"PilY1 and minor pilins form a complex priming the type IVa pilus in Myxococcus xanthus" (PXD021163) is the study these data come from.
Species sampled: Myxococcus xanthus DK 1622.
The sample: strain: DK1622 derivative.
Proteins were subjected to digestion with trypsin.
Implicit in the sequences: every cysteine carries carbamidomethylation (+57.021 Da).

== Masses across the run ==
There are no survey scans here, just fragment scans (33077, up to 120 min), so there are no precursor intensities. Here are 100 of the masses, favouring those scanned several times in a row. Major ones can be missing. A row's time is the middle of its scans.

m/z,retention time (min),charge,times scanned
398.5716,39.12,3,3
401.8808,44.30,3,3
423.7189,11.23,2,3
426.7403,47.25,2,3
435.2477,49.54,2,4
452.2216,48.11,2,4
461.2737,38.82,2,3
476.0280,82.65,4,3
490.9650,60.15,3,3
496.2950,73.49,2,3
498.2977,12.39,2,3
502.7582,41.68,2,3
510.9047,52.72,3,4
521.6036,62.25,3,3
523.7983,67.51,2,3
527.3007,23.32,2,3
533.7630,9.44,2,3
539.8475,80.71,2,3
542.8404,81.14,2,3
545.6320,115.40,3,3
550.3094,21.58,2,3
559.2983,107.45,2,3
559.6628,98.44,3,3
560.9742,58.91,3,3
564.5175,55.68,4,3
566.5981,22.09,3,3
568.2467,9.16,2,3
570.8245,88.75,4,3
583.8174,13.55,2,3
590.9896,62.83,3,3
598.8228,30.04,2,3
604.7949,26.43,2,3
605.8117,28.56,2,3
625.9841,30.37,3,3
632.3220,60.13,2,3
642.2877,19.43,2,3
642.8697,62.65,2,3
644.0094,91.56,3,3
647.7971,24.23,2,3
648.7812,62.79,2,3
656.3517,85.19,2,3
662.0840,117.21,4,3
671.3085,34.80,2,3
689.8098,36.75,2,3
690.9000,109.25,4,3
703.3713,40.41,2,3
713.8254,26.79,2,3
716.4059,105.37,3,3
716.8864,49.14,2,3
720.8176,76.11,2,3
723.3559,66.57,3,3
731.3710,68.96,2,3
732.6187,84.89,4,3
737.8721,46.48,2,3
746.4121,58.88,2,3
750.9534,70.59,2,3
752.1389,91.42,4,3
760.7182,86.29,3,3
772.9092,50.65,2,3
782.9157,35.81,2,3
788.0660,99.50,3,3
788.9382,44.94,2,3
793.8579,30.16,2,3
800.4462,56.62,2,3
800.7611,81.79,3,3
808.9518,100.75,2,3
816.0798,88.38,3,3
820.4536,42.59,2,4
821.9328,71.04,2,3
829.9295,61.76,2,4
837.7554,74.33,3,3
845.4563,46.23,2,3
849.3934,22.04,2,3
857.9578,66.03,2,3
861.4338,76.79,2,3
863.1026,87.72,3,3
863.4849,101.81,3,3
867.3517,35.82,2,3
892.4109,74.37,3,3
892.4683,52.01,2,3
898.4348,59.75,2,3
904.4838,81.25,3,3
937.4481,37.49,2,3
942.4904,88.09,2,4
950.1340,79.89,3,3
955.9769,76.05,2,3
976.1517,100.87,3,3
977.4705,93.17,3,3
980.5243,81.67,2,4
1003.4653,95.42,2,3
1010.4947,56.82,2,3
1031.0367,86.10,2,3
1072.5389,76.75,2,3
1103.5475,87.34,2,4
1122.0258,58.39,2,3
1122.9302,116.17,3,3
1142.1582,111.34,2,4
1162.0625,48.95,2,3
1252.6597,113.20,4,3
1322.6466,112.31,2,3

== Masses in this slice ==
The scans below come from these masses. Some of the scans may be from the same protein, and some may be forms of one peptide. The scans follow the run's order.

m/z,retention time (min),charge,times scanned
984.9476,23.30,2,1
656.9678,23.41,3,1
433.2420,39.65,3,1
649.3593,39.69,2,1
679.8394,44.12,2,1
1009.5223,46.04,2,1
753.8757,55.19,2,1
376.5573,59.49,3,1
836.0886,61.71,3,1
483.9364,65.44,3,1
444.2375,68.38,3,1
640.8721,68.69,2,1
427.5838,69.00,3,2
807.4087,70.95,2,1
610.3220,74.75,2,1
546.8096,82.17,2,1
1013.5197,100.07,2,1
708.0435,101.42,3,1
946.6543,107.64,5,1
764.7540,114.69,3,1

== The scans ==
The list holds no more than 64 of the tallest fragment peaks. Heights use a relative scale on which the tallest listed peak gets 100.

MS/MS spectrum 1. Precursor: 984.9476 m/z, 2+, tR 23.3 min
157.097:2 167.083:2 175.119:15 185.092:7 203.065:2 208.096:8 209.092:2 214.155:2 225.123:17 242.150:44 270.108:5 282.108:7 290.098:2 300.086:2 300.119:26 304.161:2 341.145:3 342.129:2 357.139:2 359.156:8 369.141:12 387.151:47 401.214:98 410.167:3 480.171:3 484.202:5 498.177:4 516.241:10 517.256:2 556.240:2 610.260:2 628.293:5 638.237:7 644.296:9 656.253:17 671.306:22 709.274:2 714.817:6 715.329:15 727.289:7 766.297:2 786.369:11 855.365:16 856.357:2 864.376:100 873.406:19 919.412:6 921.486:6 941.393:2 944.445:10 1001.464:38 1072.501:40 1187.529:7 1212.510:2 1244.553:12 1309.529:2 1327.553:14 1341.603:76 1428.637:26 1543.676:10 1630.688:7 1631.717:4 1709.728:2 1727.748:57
Peptide candidates:
#1 IQPSDSPGDAGASAAQDPER: 0.99
From: Oligopeptide transporter, OPT family (MXAN_2405, Q1D9P8)
Fragment matches:
int PS-CO	157.097
int PS-H2O	167.083
y1+	175.119
int PS	185.092
int SD	203.065
a2+	214.155
b2-NH3+	225.123
b2+	242.150
int PGD	270.108
int PSD-H2O	282.108
int SDS	290.098
int PSD	300.119
y2+	304.161
int QDP	341.145
int DPE	342.129
int DSPG	357.139
int PSDS	387.151
y3+	401.214
int PSDSP	484.202
y4+	516.241
b6+	628.293
y5+	644.296
y14++	671.306
y15++	714.817
y7+	786.369
y18-H2O++	855.365
y18++	864.376
y8+	873.406
y9+	944.445
y10+	1001.464
y11+	1072.501
y12+	1187.529
y13+	1244.553
y14+	1341.603
y15+	1428.637
y17+	1630.688
y18-H2O+	1709.728
y18+	1727.748

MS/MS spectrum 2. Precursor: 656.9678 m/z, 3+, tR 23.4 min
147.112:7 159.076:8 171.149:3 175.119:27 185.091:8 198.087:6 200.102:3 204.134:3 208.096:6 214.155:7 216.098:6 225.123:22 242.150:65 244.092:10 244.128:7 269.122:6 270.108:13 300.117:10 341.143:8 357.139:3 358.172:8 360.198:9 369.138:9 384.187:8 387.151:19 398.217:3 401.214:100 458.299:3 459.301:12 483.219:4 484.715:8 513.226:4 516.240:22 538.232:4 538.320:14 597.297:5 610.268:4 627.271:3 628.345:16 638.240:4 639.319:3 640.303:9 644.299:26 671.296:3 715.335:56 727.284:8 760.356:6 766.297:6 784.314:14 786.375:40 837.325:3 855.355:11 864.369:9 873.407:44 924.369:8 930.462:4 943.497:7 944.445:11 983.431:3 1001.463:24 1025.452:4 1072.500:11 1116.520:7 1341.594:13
The same neutral mass as scan 1, at another charge and at about the same time. Recurring here: scan 1's y5+, y7+, y8+, y9+, y10+, y11+, y14+ and y18++.
Peptide candidates:
#1 IQPSDSPGDAGASAAQDPER: 0.99
From: Oligopeptide transporter, OPT family (MXAN_2405, Q1D9P8)
Fragment matches:
int AS	159.076
y1+	175.119
int PS	185.091
int GAS-H2O	198.087
int AQ	200.102
a2+	214.155
int GAS	216.098
b2-NH3+	225.123
b2+	242.150
int QD	244.092
int PGD	270.108
int PSD	300.117
int QDP	341.143
int DSPG	357.139
y6++	358.172
y3-NH3+	384.187
int PSDS	387.151
y3+	401.214
y4+	516.240
y5-NH3+	627.271
y5+	644.299
y6+	715.335
y7+	786.375
y18++	864.369
y8+	873.407
y9+	944.445
y10+	1001.463
b11+	1025.452
y11+	1072.500
y14+	1341.594

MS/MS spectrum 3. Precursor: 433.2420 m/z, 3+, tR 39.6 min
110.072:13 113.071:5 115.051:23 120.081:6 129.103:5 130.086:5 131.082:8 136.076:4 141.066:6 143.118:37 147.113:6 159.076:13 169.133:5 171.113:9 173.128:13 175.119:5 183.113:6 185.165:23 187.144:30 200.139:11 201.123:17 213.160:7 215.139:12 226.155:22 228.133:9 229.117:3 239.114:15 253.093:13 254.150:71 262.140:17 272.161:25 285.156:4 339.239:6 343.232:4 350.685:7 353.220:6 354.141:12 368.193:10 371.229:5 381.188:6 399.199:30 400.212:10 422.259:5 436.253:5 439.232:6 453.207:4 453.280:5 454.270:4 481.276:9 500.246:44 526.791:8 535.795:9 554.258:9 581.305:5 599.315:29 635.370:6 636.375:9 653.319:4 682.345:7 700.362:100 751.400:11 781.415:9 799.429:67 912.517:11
Peptide candidates:
#1 GGIGTIVTVTHDK: 0.99
From: NADPH-dependent 7-cyano-7-deazaguanine reductase (queF, Q1CYT2)
Fragment matches:
imm(H)	110.072
b2+	115.051
y1-H2O+	129.103
y1-NH3+	130.086
int GT-CO	131.082
int GT-H2O	141.066
int GI-CO	143.118
y1+	147.113
int GT	159.076
int GI	171.113
int VT-CO	173.128
int VT-H2O	183.113
int IV-CO	185.165
int TI-CO	187.144
a3+	200.139
int VT	201.123
int IV	213.160
int TI	215.139
b3+	228.133
int TH	239.114
int HD	253.093
int IGT-H2O	254.150
y2+	262.140
int IGT	272.161
b4+	285.156
y6++	350.685
int THD	354.141
b5-H2O+	368.193
int GTIV	371.229
y3-H2O+	381.188
y3+	399.199
int TVTH	439.232
int VTHD	453.207
b6-H2O+	481.276
y4+	500.246
y10-H2O++	526.791
y10++	535.795
y5-H2O+	581.305
y5+	599.315
y6-H2O+	682.345
y6+	700.362
y7-H2O+	781.415
y7+	799.429
y8+	912.517

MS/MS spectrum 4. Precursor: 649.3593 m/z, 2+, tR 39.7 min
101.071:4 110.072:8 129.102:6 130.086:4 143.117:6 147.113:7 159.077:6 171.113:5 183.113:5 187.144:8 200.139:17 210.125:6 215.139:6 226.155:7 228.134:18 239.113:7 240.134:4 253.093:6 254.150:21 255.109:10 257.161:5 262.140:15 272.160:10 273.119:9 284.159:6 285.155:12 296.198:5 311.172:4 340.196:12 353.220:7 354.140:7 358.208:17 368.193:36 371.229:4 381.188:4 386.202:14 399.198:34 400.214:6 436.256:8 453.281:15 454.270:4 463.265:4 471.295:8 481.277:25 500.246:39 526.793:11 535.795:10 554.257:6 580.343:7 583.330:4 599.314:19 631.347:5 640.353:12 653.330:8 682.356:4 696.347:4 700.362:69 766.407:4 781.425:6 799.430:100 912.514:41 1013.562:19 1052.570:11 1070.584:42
The same neutral mass as scan 3, in a different charge state and at about the same time. The peaks in common include that scan's y2+, y3+, y4+, y5+, y6+, y7+, y8+ and y10++.
Peptide candidates:
#1 GGIGTIVTVTHDK: 0.99
From: NADPH-dependent 7-cyano-7-deazaguanine reductase (queF, Q1CYT2)
Fragment matches:
imm(H)	110.072
y1-H2O+	129.102
y1-NH3+	130.086
int GI-CO	143.117
y1+	147.113
int GT	159.077
int GI	171.113
int TI-CO	187.144
a3+	200.139
b3-H2O+	210.125
int TI	215.139
b3+	228.134
int TH	239.113
int HD	253.093
int IGT-H2O	254.150
a4+	257.161
y2+	262.140
int IGT	272.160
b4+	285.155
int THD	354.140
a5+	358.208
b5-H2O+	368.193
int GTIV	371.229
y3-H2O+	381.188
b5+	386.202
y3+	399.198
y7++	400.214
b6-H2O+	481.277
y4+	500.246
y10-H2O++	526.793
y10++	535.795
b7-H2O+	580.343
y11-H2O++	583.330
y5+	599.314
precursor-H2O++	640.353
y6-H2O+	682.356
y6+	700.362
y7-H2O+	781.425
y7+	799.430
y8+	912.514
y9+	1013.562
y10-H2O+	1052.570
y10+	1070.584

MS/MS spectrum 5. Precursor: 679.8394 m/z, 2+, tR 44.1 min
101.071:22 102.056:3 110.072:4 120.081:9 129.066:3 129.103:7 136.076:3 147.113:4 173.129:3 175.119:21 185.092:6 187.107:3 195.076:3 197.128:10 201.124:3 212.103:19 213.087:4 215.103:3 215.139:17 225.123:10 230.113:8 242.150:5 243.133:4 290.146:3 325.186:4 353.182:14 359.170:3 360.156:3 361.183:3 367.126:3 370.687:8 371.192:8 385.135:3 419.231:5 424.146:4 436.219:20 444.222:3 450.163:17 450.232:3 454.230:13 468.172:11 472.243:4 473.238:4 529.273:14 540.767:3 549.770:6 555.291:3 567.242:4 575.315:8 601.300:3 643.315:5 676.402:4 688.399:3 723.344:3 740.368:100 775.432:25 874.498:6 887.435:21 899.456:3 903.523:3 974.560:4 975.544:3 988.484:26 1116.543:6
Peptide candidates:
#1 ELQTFPNPAADR: 0.99
From: NADPH-dependent 7-cyano-7-deazaguanine reductase (queF, Q1CYT2)
Fragment matches:
imm(Q)	101.071
a1+	102.056
imm(F)	120.081
y1+	175.119
int PN	212.103
a2+	215.139
b2-H2O+	225.123
int QT	230.113
int LQ	242.150
b2+	243.133
y2+	290.146
b3-H2O+	353.182
int FPN	359.170
y3+	361.183
y7++	370.687
b3+	371.192
y8++	444.222
b4-H2O+	454.230
b4+	472.243
y5+	529.273
y10-H2O++	549.770
b5-H2O+	601.300
y6+	643.315
y7-NH3+	723.344
y7+	740.368
y8+	887.435
y9+	988.484
y10+	1116.543

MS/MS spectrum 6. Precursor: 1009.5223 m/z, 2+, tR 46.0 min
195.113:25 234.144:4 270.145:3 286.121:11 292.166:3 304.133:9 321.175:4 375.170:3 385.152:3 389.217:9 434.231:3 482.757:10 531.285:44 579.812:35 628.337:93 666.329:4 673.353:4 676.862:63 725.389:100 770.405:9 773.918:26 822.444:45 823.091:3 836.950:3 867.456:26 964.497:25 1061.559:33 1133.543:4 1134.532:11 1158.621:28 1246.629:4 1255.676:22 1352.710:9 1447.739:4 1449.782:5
Peptide candidates:
#1 ATMAPPPPPPPPPPPPASSSK: 0.90
From: TonB protein (MXAN_1449, Q1DCB7)
Fragment matches:
int PP	195.113
y2+	234.144
b3-H2O+	286.121
int PPP	292.166
b3+	304.133
y3+	321.175
b4+	375.170
int PPPP	389.217
y10++	482.757
y11++	531.285
y12++	579.812
y13++	628.337
b7+	666.329
y7+	673.353
y14++	676.862
y15++	725.389
y8+	770.405
y16++	773.918
y17++	822.444
y9+	867.456
y10+	964.497
y11+	1061.559
y12+	1158.621
y13+	1255.676
y14+	1352.710
y15+	1449.782

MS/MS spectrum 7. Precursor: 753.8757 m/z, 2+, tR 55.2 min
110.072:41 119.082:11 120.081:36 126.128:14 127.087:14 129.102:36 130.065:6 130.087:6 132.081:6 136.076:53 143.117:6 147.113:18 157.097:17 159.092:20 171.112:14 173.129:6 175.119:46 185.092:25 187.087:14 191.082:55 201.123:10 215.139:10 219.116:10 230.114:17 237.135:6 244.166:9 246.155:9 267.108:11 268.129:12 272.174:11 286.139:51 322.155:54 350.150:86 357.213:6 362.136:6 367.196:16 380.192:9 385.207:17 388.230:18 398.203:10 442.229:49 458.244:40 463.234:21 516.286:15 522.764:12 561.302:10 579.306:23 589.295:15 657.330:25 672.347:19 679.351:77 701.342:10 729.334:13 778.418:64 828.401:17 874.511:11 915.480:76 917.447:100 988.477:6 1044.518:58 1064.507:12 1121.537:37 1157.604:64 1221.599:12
Peptide candidates:
#1 YWLEHVYQGGVR: 0.99
From: Oligopeptide transporter, OPT family (MXAN_2405, Q1D9P8)
Fragment matches:
imm(H)	110.072
int GV-CO	129.102
imm(Y)	136.076
int GV	157.097
imm(W)	159.092
y1+	175.119
int HV	237.135
int EH	267.108
a2+	322.155
b2+	350.150
int LEH	380.192
y4+	388.230
y8++	458.244
b3+	463.234
y5+	516.286
y9++	522.764
y10++	579.306
y11++	672.347
y6+	679.351
a5+	701.342
b5+	729.334
y7+	778.418
b6+	828.401
y8+	915.480
y9+	1044.518
y10+	1157.604

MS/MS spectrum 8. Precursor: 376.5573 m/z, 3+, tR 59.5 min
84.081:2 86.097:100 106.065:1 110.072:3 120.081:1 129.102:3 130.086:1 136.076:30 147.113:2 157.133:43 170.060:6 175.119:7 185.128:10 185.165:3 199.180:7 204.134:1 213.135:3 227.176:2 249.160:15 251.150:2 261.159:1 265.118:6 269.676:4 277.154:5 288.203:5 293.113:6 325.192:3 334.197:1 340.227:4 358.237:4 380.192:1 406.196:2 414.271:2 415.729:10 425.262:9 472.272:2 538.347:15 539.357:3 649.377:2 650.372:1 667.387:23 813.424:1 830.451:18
Peptide candidates:
#1 ALIYELHLR: 0.99
From: maltose alpha-D-glucosyltransferase (treS, Q1D652)
Fragment matches:
imm(L/I)	86.097
imm(H)	110.072
imm(Y)	136.076
a2+	157.133
y1+	175.119
b2+	185.128
int LI-CO	199.180
y3++	213.135
int LI	227.176
int IY-CO	249.160
int LH	251.150
int YE-CO	265.118
y4++	269.676
int IY	277.154
y2+	288.203
int YE	293.113
y5-H2O++	325.192
y5++	334.197
int ELH	380.192
int IYE	406.196
y6++	415.729
y3+	425.262
y7++	472.272
y4+	538.347
y5-H2O+	649.377
y5+	667.387
y6-NH3+	813.424
y6+	830.451

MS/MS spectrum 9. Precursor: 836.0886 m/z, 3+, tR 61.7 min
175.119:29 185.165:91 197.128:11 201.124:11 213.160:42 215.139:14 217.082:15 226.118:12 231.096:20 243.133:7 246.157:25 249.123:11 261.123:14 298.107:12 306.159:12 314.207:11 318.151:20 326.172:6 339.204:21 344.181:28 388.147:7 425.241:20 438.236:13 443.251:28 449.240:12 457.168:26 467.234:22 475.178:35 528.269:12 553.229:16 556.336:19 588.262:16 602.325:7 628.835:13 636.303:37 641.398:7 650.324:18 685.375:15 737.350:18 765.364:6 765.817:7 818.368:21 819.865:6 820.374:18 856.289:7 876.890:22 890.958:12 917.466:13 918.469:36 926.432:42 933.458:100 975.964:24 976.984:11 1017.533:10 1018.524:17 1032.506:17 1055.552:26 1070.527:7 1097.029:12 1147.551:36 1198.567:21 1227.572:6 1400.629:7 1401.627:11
Peptide candidates:
#1 VITELVVNHTSDQHPWFQEAR: 0.99
From: maltose alpha-D-glucosyltransferase (treS, Q1D652)
Fragment matches:
y1+	175.119
a2+	185.165
int IT-H2O	197.128
b2+	213.160
int IT	215.139
int TE	231.096
int EL	243.133
y2+	246.157
b3+	314.207
int ITE-H2O	326.172
int ITE	344.181
b4-H2O+	425.241
b4+	443.251
y7++	467.234
b5+	556.336
y5+	650.324
y13++	819.865
y14++	876.890
y15++	926.432
y7+	933.458
y16++	975.964
y17++	1032.506
y8+	1070.527
y18++	1097.029
y19++	1147.551
y9+	1198.567
y11+	1400.629
y11+ 13C	1401.627

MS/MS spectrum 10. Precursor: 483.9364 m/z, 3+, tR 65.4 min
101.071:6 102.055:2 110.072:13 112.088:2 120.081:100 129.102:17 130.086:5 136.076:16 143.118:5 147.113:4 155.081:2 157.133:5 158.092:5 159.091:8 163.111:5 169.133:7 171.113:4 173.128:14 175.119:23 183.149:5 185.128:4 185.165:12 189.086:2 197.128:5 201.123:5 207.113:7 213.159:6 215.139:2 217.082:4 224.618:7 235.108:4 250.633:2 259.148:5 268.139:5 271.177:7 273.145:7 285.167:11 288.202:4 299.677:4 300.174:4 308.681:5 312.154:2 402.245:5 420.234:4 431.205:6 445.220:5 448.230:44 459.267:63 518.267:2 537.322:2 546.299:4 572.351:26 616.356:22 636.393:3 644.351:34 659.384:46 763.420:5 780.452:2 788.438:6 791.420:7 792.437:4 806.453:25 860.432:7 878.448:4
Peptide candidates:
#1 QRYPVFSLGNLR: 0.98
From: maltose alpha-D-glucosyltransferase (treS, Q1D652)
Fragment matches:
a1+	101.071
imm(R-NH3)	112.088
imm(F)	120.081
imm(Y)	136.076
int LG-CO	143.118
y1-NH3+	158.092
int PV-CO	169.133
int LG	171.113
int SL-CO	173.128
y1+	175.119
int PV	197.128
int SL	201.123
int FS-CO	207.113
b3++	224.618
int FS	235.108
b2-NH3+	268.139
y2-NH3+	271.177
b4++	273.145
b2+	285.167
y2+	288.202
y3+	402.245
a3+	420.234
b3-NH3+	431.205
b3+	448.230
y4+	459.267
y5+	572.351
a5+	616.356
b5+	644.351
y6+	659.384
a6+	763.420
y7-H2O+	788.438
b6+	791.420
y7+	806.453
b7+	878.448

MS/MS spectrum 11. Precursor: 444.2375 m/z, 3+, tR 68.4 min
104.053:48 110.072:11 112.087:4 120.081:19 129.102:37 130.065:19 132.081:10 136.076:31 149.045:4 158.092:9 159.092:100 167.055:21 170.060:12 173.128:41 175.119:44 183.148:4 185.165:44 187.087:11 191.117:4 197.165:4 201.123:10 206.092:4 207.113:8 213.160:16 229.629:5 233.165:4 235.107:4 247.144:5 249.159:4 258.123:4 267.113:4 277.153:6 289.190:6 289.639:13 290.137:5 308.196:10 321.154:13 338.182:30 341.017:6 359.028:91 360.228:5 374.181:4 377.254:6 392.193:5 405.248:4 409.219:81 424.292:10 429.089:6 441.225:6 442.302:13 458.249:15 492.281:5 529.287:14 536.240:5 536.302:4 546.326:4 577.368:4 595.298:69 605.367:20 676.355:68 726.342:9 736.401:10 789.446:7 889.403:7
Peptide candidates:
#1 SLKLYMWAYR: 0.99
From: NADPH-dependent 7-cyano-7-deazaguanine reductase (queF, Q1CYT2)
Fragment matches:
imm(M)	104.053
imm(R-NH3)	112.087
imm(Y)	136.076
y1-NH3+	158.092
imm(W)	159.092
a2+	173.128
y1+	175.119
b2+	201.123
int AY-CO	207.113
int AY	235.107
int LY-CO	249.159
int WA	258.123
int LY	277.153
y4-NH3++	289.639
y2-NH3+	321.154
y2+	338.182
y3-NH3+	392.193
int KLY	405.248
y3+	409.219
b4-H2O+	424.292
b4+	442.302
a5+	577.368
y4+	595.298
b5+	605.367
y5+	726.342
b6+	736.401
y6+	889.403

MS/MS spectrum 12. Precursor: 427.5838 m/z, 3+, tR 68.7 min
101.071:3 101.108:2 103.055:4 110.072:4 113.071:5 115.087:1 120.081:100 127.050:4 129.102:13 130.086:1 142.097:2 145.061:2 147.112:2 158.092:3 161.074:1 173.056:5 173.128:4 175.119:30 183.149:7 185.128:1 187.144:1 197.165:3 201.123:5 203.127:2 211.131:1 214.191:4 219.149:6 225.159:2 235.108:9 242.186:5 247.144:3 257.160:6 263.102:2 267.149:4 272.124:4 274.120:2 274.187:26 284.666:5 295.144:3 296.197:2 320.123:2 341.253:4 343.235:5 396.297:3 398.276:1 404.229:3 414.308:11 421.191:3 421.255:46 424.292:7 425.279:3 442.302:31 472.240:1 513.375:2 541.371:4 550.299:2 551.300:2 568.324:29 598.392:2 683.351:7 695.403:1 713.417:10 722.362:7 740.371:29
Peptide candidates:
#1 KLTVVGDFFVR: 0.99
From: NADPH-dependent 7-cyano-7-deazaguanine reductase (queF, Q1CYT2)
Fragment matches:
a1+	101.108
imm(F)	120.081
int GD-CO	145.061
y1-NH3+	158.092
int GD	173.056
int TV-CO	173.128
y1+	175.119
int TV	201.123
y3++	211.131
a2+	214.191
int FV-CO	219.149
b2-NH3+	225.159
int DF-CO	235.108
b2+	242.186
int FV	247.144
y2-NH3+	257.160
int DF	263.102
int FF-CO	267.149
int VGD	272.124
y2+	274.187
y4++	284.666
int FF	295.144
int GDF	320.123
b3+	343.235
y3-NH3+	404.229
a4+	414.308
y3+	421.255
b4-H2O+	424.292
b4-NH3+	425.279
b4+	442.302
a5+	513.375
b5+	541.371
y4-NH3+	551.300
y4+	568.324
b6+	598.392
y5+	683.351
b7-H2O+	695.403
b7+	713.417
y6-H2O+	722.362
y6+	740.371

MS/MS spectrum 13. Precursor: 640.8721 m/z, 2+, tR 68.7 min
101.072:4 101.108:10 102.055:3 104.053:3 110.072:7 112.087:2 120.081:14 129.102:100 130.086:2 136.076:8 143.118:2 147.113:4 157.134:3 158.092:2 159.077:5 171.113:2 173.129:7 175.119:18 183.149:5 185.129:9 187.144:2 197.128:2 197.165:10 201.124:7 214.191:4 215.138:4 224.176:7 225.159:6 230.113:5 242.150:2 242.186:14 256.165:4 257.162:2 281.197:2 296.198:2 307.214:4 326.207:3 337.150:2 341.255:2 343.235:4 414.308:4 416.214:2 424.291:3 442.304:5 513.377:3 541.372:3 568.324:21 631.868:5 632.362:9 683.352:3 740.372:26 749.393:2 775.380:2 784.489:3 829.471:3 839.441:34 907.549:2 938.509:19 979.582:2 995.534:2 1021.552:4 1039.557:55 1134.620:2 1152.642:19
Same neutral mass as scan 12, in a different charge state and at about the same time. Shared peaks include scan 12's b2+, b3+, b4+, b5+, y1+, y4+, y5+ and y6+.
Peptide candidates:
#1 KLTVVGDFFVR: 0.99
From: NADPH-dependent 7-cyano-7-deazaguanine reductase (queF, Q1CYT2)
Fragment matches:
a1+	101.108
imm(R-NH3)	112.087
imm(F)	120.081
y1-NH3+	158.092
int TV-CO	173.129
y1+	175.119
int LT-CO	187.144
int LT-H2O	197.128
int TV	201.124
a2+	214.191
int LT	215.138
b2-H2O+	224.176
b2-NH3+	225.159
b2+	242.186
int VVG	256.165
y2-NH3+	257.162
b3-NH3+	326.207
b3+	343.235
a4+	414.308
b4-H2O+	424.291
b4+	442.304
a5+	513.377
b5+	541.372
y4+	568.324
precursor-H2O++	631.868
precursor-NH3++	632.362
y5+	683.352
y6+	740.372
y7+	839.441
y8+	938.509
y9-H2O+	1021.552
y9+	1039.557
y10+	1152.642

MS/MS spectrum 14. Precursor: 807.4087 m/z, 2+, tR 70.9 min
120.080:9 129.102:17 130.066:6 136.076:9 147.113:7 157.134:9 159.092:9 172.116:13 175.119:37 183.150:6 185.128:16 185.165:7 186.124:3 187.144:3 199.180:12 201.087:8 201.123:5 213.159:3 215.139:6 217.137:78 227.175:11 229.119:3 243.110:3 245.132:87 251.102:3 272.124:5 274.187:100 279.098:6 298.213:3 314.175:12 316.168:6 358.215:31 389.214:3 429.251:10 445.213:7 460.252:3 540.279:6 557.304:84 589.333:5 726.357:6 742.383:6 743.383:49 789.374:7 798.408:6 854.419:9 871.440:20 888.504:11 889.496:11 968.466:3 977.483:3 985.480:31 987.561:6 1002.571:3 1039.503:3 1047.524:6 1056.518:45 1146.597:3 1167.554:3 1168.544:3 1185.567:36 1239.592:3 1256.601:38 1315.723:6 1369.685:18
Peptide candidates:
#1 MLLAEANQWPADVR: 0.99
From: maltose alpha-D-glucosyltransferase (treS, Q1D652)
Fragment matches:
int LA-CO	157.134
imm(W)	159.092
y1+	175.119
int LA	185.128
int LL-CO	199.180
int AE	201.087
a2+	217.137
int LL	227.175
int NQ	243.110
b2+	245.132
int AEA	272.124
y2+	274.187
int LLA	298.213
b3+	358.215
y3+	389.214
b4+	429.251
y4+	460.252
y5+	557.304
precursor-H2O++	798.408
b8+	871.440
y8-NH3+	968.466
y8+	985.480
b9-H2O+	1039.503
y9+	1056.518
y10-H2O+	1167.554
y10-NH3+	1168.544
y10+	1185.567
y11+	1256.601
y12+	1369.685

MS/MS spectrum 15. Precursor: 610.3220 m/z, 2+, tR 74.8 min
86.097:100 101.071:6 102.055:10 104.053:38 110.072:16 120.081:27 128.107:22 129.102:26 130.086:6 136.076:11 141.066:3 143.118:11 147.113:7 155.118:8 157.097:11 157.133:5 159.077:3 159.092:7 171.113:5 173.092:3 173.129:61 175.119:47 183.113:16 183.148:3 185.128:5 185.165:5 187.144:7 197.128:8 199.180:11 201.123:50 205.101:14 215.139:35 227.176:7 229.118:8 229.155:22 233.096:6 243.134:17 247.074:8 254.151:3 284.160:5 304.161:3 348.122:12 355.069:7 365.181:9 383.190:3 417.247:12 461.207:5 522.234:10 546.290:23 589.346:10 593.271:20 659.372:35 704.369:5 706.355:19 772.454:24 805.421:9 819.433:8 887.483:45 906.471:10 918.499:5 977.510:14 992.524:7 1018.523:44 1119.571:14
Peptide candidates:
#1 ELASLLATMDR: 0.95
From: Tetratricopeptide repeat protein (MXAN_4447, Q1D405)
Fragment matches:
imm(L/I)	86.097
a1+	102.055
imm(M)	104.053
y1+	175.119
a2+	215.139
b2+	243.134
int TMD	348.122
b4-H2O+	383.190
y4+	522.234
y5+	593.271
y6+	706.355
y7+	819.433
y8+	906.471
y9+	977.510
Probable second peptide in the scan: VTMDLLELER (2+), giving b2+ 201.123, y2+ 304.161, y3+ 417.247, y4+ 546.290, y5+ 659.372, y6+ 772.454, y7+ 887.483, y8+ 1018.523, y9+ 1119.571

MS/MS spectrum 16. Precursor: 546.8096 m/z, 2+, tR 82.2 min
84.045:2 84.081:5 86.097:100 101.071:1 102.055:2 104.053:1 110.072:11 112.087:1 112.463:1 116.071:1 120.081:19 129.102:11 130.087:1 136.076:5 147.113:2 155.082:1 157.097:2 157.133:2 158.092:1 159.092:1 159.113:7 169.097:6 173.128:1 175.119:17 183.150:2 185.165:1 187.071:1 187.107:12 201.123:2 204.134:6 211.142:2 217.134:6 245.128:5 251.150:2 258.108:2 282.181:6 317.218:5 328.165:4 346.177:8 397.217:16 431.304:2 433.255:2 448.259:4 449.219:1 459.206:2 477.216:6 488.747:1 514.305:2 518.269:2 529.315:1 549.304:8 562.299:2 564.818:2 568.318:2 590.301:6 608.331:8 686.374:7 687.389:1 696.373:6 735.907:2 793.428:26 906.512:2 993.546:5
Peptide candidates:
#1 VSLPFTMLGK: 0.99
From: Oligopeptide transporter, OPT family (MXAN_2405, Q1D9P8)
Fragment matches:
imm(K-NH3)	84.081
imm(L/I)	86.097
imm(M)	104.053
imm(F)	120.081
y1-H2O+	129.102
y1-NH3+	130.087
y1+	147.113
a2+	159.113
b2-H2O+	169.097
int SL-CO	173.128
int LP-CO	183.150
b2+	187.107
int SL	201.123
y2+	204.134
int LP	211.142
int PF-CO	217.134
int PF	245.128
b3-H2O+	282.181
y3+	317.218
int PFT-H2O	328.165
int PFT	346.177
y7++	397.217
y4+	448.259
int PFTM	477.216
y5+	549.304
int PFTML	590.301
y6+	696.373
y7+	793.428
y8+	906.512
y9+	993.546

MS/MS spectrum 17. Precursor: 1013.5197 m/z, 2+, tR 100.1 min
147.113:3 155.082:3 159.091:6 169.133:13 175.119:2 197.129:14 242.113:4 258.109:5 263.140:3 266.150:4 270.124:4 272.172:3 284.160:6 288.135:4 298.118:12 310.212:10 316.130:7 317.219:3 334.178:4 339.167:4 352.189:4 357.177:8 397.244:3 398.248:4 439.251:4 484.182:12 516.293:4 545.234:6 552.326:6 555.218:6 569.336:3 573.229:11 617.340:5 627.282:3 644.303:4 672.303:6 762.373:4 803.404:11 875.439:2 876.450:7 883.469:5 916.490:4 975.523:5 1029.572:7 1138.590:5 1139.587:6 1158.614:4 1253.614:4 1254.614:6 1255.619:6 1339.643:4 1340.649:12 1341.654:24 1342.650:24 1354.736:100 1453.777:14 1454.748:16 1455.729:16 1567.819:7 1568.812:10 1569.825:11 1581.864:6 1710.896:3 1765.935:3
Peptide candidates:
#1 EWEGAVPVELIGETPFPR: 0.99
From: maltose alpha-D-glucosyltransferase (treS, Q1D652)
Fragment matches:
imm(W)	159.091
int VP-CO	169.133
y1+	175.119
int VP	197.129
int EGA	258.109
y2+	272.172
a2+	288.135
b2-H2O+	298.118
b2+	316.130
int EGAV	357.177
b4-H2O+	484.182
y4+	516.293
a5+	545.234
b5-H2O+	555.218
b5+	573.229
y5+	617.340
a6+	644.303
b6+	672.303
y7+	803.404
y8+	916.490
y9+	1029.572
y10+	1158.614
y12+	1354.736
y15+	1581.864
y16+	1710.896

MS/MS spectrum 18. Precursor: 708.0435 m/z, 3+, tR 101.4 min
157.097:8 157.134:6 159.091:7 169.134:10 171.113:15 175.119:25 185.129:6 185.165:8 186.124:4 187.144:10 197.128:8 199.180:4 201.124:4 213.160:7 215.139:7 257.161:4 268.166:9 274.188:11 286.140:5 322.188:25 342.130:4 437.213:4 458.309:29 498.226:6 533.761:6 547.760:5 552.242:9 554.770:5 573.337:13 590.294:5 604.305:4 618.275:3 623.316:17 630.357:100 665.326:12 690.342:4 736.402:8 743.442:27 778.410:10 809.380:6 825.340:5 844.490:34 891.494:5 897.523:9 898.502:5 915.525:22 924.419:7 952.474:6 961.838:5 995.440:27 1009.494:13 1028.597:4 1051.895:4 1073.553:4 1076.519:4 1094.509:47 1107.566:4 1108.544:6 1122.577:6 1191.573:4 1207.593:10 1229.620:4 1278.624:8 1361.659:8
Peptide candidates:
#1 AVDDGIHTADVLATLGDALVR: 0.99
From: Tetratricopeptide repeat protein (MXAN_4447, Q1D405)
Fragment matches:
int LA-CO	157.134
b2+	171.113
y1+	175.119
int LA	185.129
int VL-CO	185.165
int TL-CO	187.144
int TL-H2O	197.128
int VL	213.160
int TL	215.139
y2-NH3+	257.161
y2+	274.188
b3+	286.140
y4+	458.309
b10++	498.226
b11++	547.760
y5+	573.337
b12++	604.305
y6+	630.357
b14++	690.342
y7+	743.442
b8+	809.380
y8+	844.490
y9-H2O+	897.523
y9-NH3+	898.502
y9+	915.525
b10+	995.440
b11+	1094.509
b12+	1207.593
b13+	1278.624
b14-H2O+	1361.659
Probable second peptide in the scan: GVEPEDLYVLGSELGYEVR (3+), giving b2+ 157.097, y5+ 623.316, y6+ 736.402, y8+ 952.474, y9+ 1009.494, y10+ 1122.577

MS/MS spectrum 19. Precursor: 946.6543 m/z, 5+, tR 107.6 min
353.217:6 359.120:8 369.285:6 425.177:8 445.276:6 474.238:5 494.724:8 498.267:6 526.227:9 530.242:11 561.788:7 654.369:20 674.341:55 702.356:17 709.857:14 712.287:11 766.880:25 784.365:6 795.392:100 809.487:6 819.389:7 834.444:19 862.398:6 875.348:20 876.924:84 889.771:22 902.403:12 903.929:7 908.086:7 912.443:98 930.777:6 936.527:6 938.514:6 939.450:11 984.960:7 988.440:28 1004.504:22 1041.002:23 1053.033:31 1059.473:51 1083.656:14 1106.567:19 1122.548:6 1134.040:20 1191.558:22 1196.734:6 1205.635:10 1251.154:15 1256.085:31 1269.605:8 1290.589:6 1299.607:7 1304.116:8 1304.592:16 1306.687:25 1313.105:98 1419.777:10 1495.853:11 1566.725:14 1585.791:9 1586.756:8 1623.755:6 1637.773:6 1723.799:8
Peptide candidates:
#1 DATHTGEYLAPLWMHPFLWDENPIAAYGNAPQPQQDRPEPR: 0.90
Fragment matches:
int PIAA	353.217
int DEN	359.120
b4+	425.177
b9++	494.724
y4+	498.267
b5+	526.227
b10++	530.242
y9++	561.788
y5+	654.369
y11++	674.341
y19+++	702.356
y12++	709.857
b7+	712.287
y13++	766.880
y14++	795.392
b15++	862.398
b8+	875.348
y15++	876.924
y16-NH3++	903.929
b23+++	908.086
y16++	912.443
y17-NH3++	939.450
b9+	988.440
y18++	1004.504
b18++	1041.002
y19++	1053.033
b10+	1059.473
b19++	1134.040
b20++	1191.558
b21++	1256.085
b12+	1269.605
b22-NH3++	1304.592
b22++	1313.105
y28++	1637.773
b15+	1723.799

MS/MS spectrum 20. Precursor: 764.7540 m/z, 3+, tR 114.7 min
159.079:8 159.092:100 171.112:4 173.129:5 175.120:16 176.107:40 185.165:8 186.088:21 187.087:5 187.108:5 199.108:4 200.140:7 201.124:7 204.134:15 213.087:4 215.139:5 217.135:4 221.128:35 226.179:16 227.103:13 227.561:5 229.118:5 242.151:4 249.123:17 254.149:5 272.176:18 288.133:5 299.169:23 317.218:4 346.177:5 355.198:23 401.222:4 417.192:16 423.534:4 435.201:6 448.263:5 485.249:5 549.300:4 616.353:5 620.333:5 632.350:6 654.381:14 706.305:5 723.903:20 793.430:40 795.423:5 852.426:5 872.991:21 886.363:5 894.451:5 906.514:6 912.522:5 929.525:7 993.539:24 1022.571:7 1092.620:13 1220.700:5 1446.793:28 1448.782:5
Compared with scan 16, the neutral mass is about 1199.64 Da heavier. Recurring here: that scan's y2+, y3+, y4+, y5+, y7+, y8+ and y9+.
Peptide candidates:
#1 FTWLANIPEKVSLPFTMLGK: 0.99
From: Oligopeptide transporter, OPT family (MXAN_2405, Q1D9P8)
Fragment matches:
imm(W)	159.092
int LG	171.112
int SL-CO	173.129
int AN	186.088
y2-NH3+	187.108
int PE-CO	199.108
int SL	201.124
y2+	204.134
a2+	221.128
int PE	227.103
b2+	249.123
int TW	288.133
int LAN	299.169
y3+	317.218
int PFT	346.177
int PEK	355.198
b3-H2O+	417.192
b3+	435.201
y4+	448.263
int WLAN	485.249
y5+	549.300
int PEKVSL	654.381
y13++	723.903
y7+	793.430
y16++	872.991
y8+	906.514
y17++	929.525
y9+	993.539
y18++	1022.571
y10+	1092.620
y11+	1220.700
y13+	1446.793

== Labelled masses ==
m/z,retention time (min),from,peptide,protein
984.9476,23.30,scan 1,IQPSDSPGDAGASAAQDPER,"Oligopeptide transporter, OPT family (Q1D9P8)"
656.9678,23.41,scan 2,IQPSDSPGDAGASAAQDPER,"Oligopeptide transporter, OPT family (Q1D9P8)"
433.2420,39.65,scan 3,GGIGTIVTVTHDK,queF
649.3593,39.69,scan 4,GGIGTIVTVTHDK,queF
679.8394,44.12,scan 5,ELQTFPNPAADR,queF
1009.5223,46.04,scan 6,ATMAPPPPPPPPPPPPASSSK,TonB protein (Q1DCB7)
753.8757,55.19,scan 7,YWLEHVYQGGVR,"Oligopeptide transporter, OPT family (Q1D9P8)"
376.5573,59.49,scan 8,ALIYELHLR,treS
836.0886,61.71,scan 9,VITELVVNHTSDQHPWFQEAR,treS
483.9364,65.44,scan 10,QRYPVFSLGNLR,treS
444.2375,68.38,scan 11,SLKLYMWAYR,queF
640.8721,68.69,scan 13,KLTVVGDFFVR,queF
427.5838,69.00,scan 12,KLTVVGDFFVR,queF
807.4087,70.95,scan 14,MLLAEANQWPADVR,treS
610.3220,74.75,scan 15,ELASLLATMDR,Tetratricopeptide repeat protein (Q1D405)
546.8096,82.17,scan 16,VSLPFTMLGK,"Oligopeptide transporter, OPT family (Q1D9P8)"
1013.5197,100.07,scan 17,EWEGAVPVELIGETPFPR,treS
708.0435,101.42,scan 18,AVDDGIHTADVLATLGDALVR,Tetratricopeptide repeat protein (Q1D405)
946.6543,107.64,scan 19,DATHTGEYLAPLWMHPFLWDENPIAAYGNAPQPQQDRPEPR,-
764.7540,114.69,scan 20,FTWLANIPEKVSLPFTMLGK,"Oligopeptide transporter, OPT family (Q1D9P8)"

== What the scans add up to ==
- Scans 1, 2, 7, 16 and 20: 4 peptides of Oligopeptide transporter, OPT family (MXAN_2405, Q1D9P8). These scans cover residues 16-47 and 224-243 of its 631 residues.
- Scans 3, 4, 5, 11, 12 and 13: 4 peptides of NADPH-dependent 7-cyano-7-deazaguanine reductase (queF, Q1CYT2). These scans cover residues 20-31, 72-81 and 106-129 of its 134 residues.
- Scans 8, 9, 10, 14 and 17: 5 peptides of maltose alpha-D-glucosyltransferase (treS, Q1D652). These scans cover residues 11-19, 97-117, 240-253, 453-464 and 504-521 of its 551 residues.
- Scans 15 and 18: 2 peptides of Tetratricopeptide repeat protein (MXAN_4447, Q1D405). These scans cover residues 197-217 and 312-322 of its 380 residues.